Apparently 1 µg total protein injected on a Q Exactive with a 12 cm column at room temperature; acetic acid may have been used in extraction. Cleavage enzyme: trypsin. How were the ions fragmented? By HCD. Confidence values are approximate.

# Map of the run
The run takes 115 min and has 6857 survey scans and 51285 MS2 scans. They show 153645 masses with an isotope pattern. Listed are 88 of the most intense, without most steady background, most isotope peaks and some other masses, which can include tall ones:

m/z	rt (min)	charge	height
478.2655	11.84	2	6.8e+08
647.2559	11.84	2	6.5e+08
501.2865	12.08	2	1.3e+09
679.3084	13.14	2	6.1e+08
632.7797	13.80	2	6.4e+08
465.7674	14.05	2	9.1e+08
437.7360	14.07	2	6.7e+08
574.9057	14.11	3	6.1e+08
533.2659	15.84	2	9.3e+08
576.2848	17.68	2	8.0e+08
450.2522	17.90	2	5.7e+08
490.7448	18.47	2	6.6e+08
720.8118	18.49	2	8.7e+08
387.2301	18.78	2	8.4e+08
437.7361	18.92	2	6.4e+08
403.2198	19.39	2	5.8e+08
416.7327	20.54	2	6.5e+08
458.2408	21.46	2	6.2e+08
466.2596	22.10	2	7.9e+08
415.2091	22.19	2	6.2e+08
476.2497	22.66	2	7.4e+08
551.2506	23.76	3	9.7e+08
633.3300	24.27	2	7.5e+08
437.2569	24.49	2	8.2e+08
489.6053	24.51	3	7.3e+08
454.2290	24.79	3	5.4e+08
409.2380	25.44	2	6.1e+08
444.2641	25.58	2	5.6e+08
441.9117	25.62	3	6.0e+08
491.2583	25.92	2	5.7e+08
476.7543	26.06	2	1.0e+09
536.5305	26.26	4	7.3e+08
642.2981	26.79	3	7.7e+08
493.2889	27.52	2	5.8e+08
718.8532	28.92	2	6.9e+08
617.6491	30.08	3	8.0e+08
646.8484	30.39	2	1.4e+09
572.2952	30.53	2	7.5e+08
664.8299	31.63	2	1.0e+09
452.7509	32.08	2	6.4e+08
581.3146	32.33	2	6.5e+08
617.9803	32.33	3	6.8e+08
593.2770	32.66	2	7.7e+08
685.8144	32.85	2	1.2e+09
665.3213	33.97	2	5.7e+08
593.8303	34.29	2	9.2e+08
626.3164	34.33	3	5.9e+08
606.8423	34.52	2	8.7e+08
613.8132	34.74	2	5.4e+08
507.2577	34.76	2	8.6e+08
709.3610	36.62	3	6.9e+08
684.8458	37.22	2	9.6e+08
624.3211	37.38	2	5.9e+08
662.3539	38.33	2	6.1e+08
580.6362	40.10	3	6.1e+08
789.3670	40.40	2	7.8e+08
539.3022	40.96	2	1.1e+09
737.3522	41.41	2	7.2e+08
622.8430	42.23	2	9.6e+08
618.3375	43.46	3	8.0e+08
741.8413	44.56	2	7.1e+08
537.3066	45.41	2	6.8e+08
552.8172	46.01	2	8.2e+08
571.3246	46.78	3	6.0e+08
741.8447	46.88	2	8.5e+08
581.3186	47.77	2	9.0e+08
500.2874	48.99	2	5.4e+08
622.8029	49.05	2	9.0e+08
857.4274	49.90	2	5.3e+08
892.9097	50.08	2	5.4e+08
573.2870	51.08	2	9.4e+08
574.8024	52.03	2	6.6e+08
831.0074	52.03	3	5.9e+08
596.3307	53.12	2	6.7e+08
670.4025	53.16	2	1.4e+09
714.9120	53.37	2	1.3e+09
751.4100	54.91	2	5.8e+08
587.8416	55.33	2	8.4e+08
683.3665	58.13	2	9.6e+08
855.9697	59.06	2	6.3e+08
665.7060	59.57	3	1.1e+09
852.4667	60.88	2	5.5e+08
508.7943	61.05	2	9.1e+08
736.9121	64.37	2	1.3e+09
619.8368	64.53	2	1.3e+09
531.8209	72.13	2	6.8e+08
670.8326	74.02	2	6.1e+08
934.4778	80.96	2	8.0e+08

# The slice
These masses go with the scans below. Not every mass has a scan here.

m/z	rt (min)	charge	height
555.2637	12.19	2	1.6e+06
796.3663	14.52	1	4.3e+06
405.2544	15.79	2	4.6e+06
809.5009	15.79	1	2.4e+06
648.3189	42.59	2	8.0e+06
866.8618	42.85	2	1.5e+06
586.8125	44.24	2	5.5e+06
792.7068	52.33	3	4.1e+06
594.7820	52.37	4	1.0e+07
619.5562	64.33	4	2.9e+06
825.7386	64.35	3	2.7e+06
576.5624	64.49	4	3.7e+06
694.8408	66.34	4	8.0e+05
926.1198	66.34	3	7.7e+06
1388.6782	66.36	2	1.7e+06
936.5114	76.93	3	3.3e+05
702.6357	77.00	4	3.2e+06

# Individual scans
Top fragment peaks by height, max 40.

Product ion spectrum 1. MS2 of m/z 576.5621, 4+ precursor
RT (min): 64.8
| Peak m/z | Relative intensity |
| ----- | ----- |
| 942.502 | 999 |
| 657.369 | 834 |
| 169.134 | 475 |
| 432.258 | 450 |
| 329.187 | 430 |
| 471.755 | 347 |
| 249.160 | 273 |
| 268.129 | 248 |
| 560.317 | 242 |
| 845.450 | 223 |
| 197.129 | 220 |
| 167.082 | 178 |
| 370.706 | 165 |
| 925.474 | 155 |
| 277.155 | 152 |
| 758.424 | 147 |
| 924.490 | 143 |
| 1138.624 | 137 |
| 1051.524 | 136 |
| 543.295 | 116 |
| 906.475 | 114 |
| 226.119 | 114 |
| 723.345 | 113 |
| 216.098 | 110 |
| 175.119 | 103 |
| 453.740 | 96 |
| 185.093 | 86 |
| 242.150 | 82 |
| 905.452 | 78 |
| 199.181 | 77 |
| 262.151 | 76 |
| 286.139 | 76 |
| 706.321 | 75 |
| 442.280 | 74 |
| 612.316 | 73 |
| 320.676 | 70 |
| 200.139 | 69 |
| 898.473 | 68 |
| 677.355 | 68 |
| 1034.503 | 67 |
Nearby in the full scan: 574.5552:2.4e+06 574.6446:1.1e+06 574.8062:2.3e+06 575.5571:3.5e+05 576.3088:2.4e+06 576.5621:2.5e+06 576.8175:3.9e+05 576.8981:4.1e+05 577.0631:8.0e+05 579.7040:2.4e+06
Ranking:
#1 YLFNGQLSAGLPVPSTPQGISR via the M+1 peak	99%
Annotation: {"167.082": "internal PS-H2O", "169.134": "internal PV-CO", "175.119": "y1", "185.093": "internal PS", "197.129": "internal PV", "216.098": "internal SAG", "226.119": "internal PQ", "242.150": "internal QL", "249.160": "a2", "262.151": "y2", "268.129": "internal PST-H2O", "277.155": "b2", "286.139": "internal PST", "320.676": "y6-NH3 2+", "329.187": "y6 2+", "370.706": "y7-H2O 2+", "432.258": "y4", "471.755": "y9 2+", "543.295": "y5-NH3", "560.317": "y5", "657.369": "y6", "706.321": "b6-NH3", "723.345": "b6", "758.424": "y7", "845.450": "y8", "905.452": "b8-H2O", "924.490": "y9-H2O", "925.474": "y9-NH3", "942.502": "y9", "1034.503": "b10-NH3", "1051.524": "b10", "1138.624": "y11"}

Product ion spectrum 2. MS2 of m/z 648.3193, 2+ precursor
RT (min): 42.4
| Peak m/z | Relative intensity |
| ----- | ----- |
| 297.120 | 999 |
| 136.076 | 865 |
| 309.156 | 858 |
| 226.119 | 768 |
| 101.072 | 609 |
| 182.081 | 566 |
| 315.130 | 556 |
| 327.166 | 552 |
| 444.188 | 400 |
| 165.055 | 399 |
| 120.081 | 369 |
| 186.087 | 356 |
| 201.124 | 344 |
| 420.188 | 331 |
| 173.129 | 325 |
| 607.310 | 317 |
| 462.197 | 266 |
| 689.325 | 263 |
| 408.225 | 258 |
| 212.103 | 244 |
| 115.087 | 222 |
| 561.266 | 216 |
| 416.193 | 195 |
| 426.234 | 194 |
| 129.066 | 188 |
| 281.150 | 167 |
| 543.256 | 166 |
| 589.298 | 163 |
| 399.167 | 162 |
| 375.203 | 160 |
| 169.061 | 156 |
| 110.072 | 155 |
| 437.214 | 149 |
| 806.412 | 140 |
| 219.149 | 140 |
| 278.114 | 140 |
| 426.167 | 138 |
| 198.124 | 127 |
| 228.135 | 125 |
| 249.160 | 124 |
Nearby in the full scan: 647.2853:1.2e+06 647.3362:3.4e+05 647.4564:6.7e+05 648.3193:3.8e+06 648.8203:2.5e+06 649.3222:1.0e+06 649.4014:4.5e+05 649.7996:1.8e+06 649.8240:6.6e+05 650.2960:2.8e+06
Ranking:
#1 EGQFVQPQTVY	99%
Annotation: {"101.072": "immonium Q", "120.081": "immonium F", "136.076": "immonium Y", "169.061": "b2-H2O", "173.129": "internal TV-CO", "182.081": "y1", "186.087": "internal GQ", "198.124": "internal QP-CO", "201.124": "internal TV", "226.119": "internal QP", "228.135": "internal VQ", "281.150": "y2", "297.120": "b3-H2O", "309.156": "internal PQT-H2O", "315.130": "b3", "327.166": "internal PQT", "375.203": "internal QFV", "426.234": "internal PQTV", "444.188": "b4-H2O", "462.197": "b4", "543.256": "b5-H2O", "561.266": "b5", "589.298": "y5-H2O", "607.310": "y5", "689.325": "b6"}

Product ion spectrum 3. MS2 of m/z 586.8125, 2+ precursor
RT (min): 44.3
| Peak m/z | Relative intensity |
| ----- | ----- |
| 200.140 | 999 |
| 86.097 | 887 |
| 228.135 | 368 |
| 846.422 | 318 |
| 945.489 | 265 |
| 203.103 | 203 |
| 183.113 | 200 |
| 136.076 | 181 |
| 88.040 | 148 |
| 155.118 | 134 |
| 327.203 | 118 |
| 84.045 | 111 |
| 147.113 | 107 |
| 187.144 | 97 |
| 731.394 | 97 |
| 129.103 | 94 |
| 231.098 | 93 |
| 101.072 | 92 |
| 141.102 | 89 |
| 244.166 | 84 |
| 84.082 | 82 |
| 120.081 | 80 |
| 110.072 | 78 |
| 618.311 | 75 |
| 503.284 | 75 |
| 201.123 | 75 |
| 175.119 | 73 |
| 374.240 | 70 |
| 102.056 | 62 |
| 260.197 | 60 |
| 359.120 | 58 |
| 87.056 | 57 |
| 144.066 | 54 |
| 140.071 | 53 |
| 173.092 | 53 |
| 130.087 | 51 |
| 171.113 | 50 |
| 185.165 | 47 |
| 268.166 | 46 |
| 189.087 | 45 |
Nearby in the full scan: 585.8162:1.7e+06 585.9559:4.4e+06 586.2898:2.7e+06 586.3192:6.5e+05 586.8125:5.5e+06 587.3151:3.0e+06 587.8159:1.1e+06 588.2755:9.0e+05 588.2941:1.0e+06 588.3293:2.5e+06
Ranking:
#1 NLVDLDENLK	99%
Annotation: {"84.045": "immonium E-H2O", "84.082": "immonium K-NH3", "86.097": "immonium L/I", "87.056": "a1", "88.040": "immonium D", "102.056": "immonium E", "129.103": "y1-H2O", "130.087": "y1-NH3", "147.113": "y1", "200.140": "a2", "228.135": "b2", "260.197": "y2", "327.203": "b3", "359.120": "internal DEN", "374.240": "y3", "503.284": "y4", "618.311": "y5", "731.394": "y6", "846.422": "y7", "945.489": "y8"}

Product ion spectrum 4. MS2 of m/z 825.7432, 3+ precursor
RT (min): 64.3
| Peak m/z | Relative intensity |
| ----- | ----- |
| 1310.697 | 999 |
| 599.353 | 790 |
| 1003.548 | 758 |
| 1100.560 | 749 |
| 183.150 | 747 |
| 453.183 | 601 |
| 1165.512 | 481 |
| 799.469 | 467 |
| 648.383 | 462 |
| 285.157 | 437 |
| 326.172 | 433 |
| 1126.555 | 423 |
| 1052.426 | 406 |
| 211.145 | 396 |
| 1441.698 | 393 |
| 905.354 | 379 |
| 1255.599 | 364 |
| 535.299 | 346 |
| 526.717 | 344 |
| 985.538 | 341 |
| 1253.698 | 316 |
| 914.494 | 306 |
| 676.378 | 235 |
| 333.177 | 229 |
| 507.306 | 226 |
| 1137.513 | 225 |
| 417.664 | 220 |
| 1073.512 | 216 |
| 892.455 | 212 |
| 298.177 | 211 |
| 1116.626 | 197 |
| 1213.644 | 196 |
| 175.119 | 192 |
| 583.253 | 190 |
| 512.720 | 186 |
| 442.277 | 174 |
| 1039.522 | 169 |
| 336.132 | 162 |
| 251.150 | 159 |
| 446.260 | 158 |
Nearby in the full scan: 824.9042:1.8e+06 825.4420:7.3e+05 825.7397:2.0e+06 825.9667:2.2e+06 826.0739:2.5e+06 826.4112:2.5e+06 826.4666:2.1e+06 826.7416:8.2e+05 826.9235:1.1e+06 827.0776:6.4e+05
Ranking:
#1 HRDM(+15.99)DYAFLPIDADSIPEVVR	99%
Annotation: {"175.119": "y1", "183.150": "internal LP-CO", "211.145": "internal LP", "298.177": "internal SIP", "326.172": "internal PID", "336.132": "b5 2+", "417.664": "b6 2+", "453.183": "b7 2+", "526.717": "b8 2+", "583.253": "b9 2+", "599.353": "y5", "799.469": "y7", "905.354": "b7", "914.494": "y8", "985.538": "y9", "1052.426": "b8", "1100.560": "y10", "1137.513": "a9", "1165.512": "b9", "1213.644": "y11", "1310.697": "y12"}
Likely also present: GVQIHLPVDFVIADK [z=2] - b3 285.157, y3 333.177, y4 446.260, b5 535.299, b6 648.383, y9 1003.548, y10 1116.626, y11 1253.698

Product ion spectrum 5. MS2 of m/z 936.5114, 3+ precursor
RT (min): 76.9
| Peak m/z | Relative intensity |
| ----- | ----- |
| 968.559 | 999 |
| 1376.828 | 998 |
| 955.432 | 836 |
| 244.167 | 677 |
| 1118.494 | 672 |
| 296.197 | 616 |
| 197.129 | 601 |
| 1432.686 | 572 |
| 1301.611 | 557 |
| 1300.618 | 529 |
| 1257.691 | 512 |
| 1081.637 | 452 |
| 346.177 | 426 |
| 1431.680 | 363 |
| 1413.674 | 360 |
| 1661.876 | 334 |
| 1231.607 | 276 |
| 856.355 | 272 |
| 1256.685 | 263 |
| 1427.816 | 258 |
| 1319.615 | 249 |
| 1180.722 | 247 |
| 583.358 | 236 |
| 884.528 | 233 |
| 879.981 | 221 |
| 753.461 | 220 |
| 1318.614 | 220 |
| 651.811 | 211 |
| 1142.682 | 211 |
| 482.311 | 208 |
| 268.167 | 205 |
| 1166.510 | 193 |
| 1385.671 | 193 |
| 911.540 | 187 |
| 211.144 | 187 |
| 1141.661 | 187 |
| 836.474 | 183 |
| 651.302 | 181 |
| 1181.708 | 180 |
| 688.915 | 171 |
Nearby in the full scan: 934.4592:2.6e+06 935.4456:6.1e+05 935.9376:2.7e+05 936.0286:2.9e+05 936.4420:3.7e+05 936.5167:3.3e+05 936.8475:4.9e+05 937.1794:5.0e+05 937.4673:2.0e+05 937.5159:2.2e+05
Ranking:
#1 GFHGINDDVYLSLPVVLGSAGLTHVVK	90%
Annotation: {"197.129": "internal PV", "211.144": "internal LP", "296.197": "internal PVV", "482.311": "y4", "583.358": "y5", "651.302": "b12-NH3 2+", "688.915": "y14 2+", "753.461": "y7", "856.355": "b8", "911.540": "y9", "955.432": "b9", "968.559": "y10", "1081.637": "y11", "1118.494": "b10", "1180.722": "y12", "1300.618": "b12-H2O", "1301.611": "b12-H2O 13C", "1318.614": "b12", "1319.615": "b12 13C", "1376.828": "y14", "1413.674": "b13-H2O", "1431.680": "b13", "1432.686": "b13 13C"}

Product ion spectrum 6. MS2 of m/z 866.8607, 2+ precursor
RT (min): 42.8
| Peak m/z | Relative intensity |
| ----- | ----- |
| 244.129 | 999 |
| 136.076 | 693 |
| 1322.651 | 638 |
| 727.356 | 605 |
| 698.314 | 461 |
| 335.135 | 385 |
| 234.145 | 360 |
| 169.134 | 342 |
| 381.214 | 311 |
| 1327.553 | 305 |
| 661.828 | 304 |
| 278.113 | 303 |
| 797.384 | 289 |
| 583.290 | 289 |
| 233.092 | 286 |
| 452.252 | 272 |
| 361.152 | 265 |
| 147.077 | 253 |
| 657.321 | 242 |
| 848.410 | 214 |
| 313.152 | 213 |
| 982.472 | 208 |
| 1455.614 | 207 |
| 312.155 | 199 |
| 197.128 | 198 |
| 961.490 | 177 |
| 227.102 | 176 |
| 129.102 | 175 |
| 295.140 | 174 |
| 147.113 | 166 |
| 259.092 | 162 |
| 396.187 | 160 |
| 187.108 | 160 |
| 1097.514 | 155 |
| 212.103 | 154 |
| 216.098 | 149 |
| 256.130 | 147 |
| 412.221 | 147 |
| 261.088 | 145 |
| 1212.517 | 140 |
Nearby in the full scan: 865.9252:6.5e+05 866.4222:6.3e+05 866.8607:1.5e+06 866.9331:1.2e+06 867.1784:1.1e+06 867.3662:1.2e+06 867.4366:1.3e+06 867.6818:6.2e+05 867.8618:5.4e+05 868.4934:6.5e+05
Ranking:
#1 YNGADDDNAVDMAFSK	99%
Annotation: {"129.102": "y1-H2O", "136.076": "immonium Y", "147.113": "y1", "234.145": "y2", "261.088": "b2-NH3", "278.113": "b2", "335.135": "b3", "381.214": "y3", "452.252": "y4", "583.290": "y5", "698.314": "y6", "797.384": "y7", "982.472": "y9", "1097.514": "y10", "1212.517": "y11", "1327.553": "y12", "1455.614": "y14"}

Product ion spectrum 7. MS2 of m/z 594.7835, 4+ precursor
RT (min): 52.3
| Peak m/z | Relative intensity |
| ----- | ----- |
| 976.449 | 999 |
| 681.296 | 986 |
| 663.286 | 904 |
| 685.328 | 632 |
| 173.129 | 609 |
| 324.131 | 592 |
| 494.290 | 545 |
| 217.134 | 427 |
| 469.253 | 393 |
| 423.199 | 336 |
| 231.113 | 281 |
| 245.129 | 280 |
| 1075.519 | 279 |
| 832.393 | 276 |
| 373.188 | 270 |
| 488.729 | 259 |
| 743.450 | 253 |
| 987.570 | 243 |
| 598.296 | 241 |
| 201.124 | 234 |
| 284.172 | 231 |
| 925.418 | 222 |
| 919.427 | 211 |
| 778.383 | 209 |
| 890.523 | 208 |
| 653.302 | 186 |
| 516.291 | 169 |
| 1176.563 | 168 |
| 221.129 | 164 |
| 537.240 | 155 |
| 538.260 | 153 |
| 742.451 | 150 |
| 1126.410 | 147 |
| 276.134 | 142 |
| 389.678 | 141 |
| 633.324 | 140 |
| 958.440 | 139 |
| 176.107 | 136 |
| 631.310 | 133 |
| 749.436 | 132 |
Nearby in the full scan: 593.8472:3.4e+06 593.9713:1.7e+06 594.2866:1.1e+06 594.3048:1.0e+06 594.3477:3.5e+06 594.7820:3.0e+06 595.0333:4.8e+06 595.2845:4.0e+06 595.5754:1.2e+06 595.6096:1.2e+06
Ranking:
#1 DAHVNGSPFQFTVGSFSEGGAHK	99%
Annotation: {"173.129": "internal TV-CO", "201.124": "internal TV", "217.134": "internal PF-CO", "245.129": "internal PF", "276.134": "internal FQ", "284.172": "y2", "324.131": "b3", "373.188": "internal PFQ", "389.678": "b8 2+", "423.199": "b4", "469.253": "y5", "488.729": "y10 2+", "537.240": "b5", "538.260": "y11 2+", "598.296": "y6", "653.302": "a7", "663.286": "b7-H2O", "681.296": "b7", "685.328": "y7", "832.393": "y8", "919.427": "y9", "925.418": "b9", "958.440": "y10-H2O", "976.449": "y10", "1075.519": "y11", "1176.563": "y12"}

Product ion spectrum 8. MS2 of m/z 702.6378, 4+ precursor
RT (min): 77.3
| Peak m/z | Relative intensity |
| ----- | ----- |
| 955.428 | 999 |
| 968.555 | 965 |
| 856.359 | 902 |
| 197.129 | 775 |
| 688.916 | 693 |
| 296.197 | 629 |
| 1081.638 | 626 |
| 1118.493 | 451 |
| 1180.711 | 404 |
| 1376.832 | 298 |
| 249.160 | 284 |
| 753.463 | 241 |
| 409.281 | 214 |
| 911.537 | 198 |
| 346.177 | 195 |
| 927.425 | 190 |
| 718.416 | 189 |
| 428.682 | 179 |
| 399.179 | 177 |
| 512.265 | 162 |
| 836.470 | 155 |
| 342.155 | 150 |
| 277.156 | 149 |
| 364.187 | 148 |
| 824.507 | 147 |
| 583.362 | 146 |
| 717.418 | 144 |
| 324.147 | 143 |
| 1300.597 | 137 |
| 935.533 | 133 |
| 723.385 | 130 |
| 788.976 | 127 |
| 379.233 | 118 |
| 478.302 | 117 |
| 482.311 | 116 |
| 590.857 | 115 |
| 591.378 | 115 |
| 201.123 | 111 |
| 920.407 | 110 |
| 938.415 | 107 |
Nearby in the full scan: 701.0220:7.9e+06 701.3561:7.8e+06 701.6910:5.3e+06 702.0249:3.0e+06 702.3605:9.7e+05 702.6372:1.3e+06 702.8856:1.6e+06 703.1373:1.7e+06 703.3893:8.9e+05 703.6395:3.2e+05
The same neutral mass as scan 5, at another charge and at about the same time. Recurring here: that scan's y5, y7, y9, y10, y11, y12, y14 and y14 2+.
Ranking:
#1 GFHGINDDVYLSLPVVLGSAGLTHVVK	99%
Annotation: {"197.129": "internal PV", "201.123": "internal LS", "249.160": "internal YL-CO", "277.156": "internal YL", "296.197": "internal PVV", "324.147": "b3-H2O", "342.155": "b3", "346.177": "internal YLS-H2O", "364.187": "internal YLS", "399.179": "b4", "409.281": "internal LPVV", "428.682": "b8 2+", "482.311": "y4", "512.265": "b5", "583.362": "y5", "590.857": "y12 2+", "688.916": "y14 2+", "753.463": "y7", "788.976": "y16 2+", "824.507": "y8", "856.359": "b8", "911.537": "y9", "938.415": "b9-NH3", "955.428": "b9", "968.555": "y10", "1081.638": "y11", "1118.493": "b10", "1180.711": "y12", "1300.597": "b12-H2O", "1376.832": "y14"}

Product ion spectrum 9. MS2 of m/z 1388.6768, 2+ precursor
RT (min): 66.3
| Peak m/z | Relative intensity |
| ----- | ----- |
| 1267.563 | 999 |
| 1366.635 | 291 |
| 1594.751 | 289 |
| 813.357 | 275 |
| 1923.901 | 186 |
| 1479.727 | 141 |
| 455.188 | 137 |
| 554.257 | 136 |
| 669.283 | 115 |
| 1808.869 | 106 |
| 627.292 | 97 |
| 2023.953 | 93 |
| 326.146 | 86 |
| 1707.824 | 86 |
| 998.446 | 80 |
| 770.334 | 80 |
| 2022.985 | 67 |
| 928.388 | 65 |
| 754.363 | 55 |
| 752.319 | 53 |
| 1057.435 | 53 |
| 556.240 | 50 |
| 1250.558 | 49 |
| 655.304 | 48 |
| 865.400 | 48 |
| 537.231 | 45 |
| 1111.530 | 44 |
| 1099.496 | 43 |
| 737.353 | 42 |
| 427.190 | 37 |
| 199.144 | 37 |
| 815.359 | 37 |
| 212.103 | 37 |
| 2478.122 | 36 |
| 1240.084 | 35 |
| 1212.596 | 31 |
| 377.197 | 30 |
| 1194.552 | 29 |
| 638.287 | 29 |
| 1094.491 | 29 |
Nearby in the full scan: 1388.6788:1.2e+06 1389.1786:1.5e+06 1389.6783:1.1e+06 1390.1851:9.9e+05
Ranking:
#1 VVTPNNEVDTIDIVPIEDGESYAMR	99%
Annotation: {"199.144": "b2", "212.103": "internal PN", "326.146": "internal PNN", "377.197": "y3", "455.188": "internal PNNE", "554.257": "internal PNNEV", "627.292": "y5", "669.283": "internal PNNEVD", "737.353": "b7-NH3", "754.363": "b7", "813.357": "y7", "928.388": "y8", "1057.435": "y9", "1250.558": "y11-NH3", "1267.563": "y11", "1366.635": "y12", "1479.727": "y13", "1594.751": "y14", "1707.824": "y15", "1808.869": "y16", "1923.901": "y17", "2022.985": "y18"}

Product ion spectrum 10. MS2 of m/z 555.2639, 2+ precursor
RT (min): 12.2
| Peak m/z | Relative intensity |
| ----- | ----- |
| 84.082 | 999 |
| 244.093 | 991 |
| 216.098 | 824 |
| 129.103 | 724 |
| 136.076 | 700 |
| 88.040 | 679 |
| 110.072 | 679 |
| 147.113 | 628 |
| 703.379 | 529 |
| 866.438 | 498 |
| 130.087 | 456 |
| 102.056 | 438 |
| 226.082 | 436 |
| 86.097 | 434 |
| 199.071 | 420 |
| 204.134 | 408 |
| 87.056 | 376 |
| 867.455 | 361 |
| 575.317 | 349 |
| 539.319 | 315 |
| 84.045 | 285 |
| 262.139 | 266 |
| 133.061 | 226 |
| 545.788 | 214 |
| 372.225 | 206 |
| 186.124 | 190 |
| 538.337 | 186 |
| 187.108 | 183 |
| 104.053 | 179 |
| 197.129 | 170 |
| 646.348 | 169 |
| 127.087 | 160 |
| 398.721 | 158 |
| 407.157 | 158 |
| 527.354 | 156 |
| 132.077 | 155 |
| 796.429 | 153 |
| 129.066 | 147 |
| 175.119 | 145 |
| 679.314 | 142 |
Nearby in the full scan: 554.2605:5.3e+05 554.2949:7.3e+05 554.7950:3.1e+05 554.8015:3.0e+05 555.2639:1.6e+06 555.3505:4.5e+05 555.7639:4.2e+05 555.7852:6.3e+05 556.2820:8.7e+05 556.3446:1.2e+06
Ranking:
#1 NEYGAGTNVGK	99%
Annotation: {"84.045": "immonium E-H2O", "84.082": "immonium K-NH3", "87.056": "a1", "102.056": "immonium E", "129.066": "internal GA", "129.103": "y1-H2O", "130.087": "y1-NH3", "136.076": "immonium Y", "147.113": "y1", "186.124": "y2-H2O", "187.108": "y2-NH3", "204.134": "y2", "216.098": "a2", "226.082": "b2-H2O", "244.093": "b2", "407.157": "b3", "575.317": "y6", "646.348": "y7", "703.379": "y8", "866.438": "y9"}

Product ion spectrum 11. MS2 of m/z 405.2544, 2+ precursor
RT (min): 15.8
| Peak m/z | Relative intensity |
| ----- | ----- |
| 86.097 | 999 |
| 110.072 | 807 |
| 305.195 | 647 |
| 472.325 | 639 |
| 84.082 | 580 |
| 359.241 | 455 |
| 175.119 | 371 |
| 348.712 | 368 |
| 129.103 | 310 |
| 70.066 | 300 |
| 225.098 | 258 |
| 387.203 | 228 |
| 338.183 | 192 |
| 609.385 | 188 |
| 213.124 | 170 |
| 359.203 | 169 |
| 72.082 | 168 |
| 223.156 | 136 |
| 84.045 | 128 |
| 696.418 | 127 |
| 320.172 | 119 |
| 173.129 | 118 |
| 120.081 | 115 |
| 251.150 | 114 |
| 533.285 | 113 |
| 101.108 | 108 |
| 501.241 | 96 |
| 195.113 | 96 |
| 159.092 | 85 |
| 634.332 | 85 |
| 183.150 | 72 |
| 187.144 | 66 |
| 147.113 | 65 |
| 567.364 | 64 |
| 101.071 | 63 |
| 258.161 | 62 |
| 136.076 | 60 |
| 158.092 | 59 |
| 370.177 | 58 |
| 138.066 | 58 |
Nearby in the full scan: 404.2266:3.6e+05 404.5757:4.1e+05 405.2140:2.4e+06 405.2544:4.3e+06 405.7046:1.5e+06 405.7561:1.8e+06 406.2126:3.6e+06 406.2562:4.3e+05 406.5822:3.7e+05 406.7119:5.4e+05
Ranking:
#1 LSHIALR	99%
Annotation: {"86.097": "immonium L/I", "110.072": "immonium H", "158.092": "y1-NH3", "173.129": "a2", "175.119": "y1", "223.156": "internal HI-CO", "225.098": "internal SH", "251.150": "internal HI", "305.195": "y5 2+", "320.172": "b3-H2O", "338.183": "b3", "348.712": "y6 2+", "359.241": "y3", "472.325": "y4", "609.385": "y5", "696.418": "y6"}

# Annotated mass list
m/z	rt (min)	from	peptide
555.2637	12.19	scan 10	NEYGAGTNVGK
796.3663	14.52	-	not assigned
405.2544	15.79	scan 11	LSHIALR
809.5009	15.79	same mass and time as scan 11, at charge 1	LSHIALR
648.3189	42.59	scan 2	EGQFVQPQTVY
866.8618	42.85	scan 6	YNGADDDNAVDMAFSK
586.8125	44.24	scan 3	NLVDLDENLK
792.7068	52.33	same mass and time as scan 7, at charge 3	DAHVNGSPFQFTVGSFSEGGAHK
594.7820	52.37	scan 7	DAHVNGSPFQFTVGSFSEGGAHK
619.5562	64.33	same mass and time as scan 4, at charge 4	HRDM(+15.99)DYAFLPIDADSIPEVVR
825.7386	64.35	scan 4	HRDM(+15.99)DYAFLPIDADSIPEVVR
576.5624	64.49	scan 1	YLFNGQLSAGLPVPSTPQGISR via the M+1 peak
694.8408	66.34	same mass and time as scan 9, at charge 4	VVTPNNEVDTIDIVPIEDGESYAMR
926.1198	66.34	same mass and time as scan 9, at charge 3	VVTPNNEVDTIDIVPIEDGESYAMR
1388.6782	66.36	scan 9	VVTPNNEVDTIDIVPIEDGESYAMR
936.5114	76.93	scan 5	GFHGINDDVYLSLPVVLGSAGLTHVVK
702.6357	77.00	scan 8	GFHGINDDVYLSLPVVLGSAGLTHVVK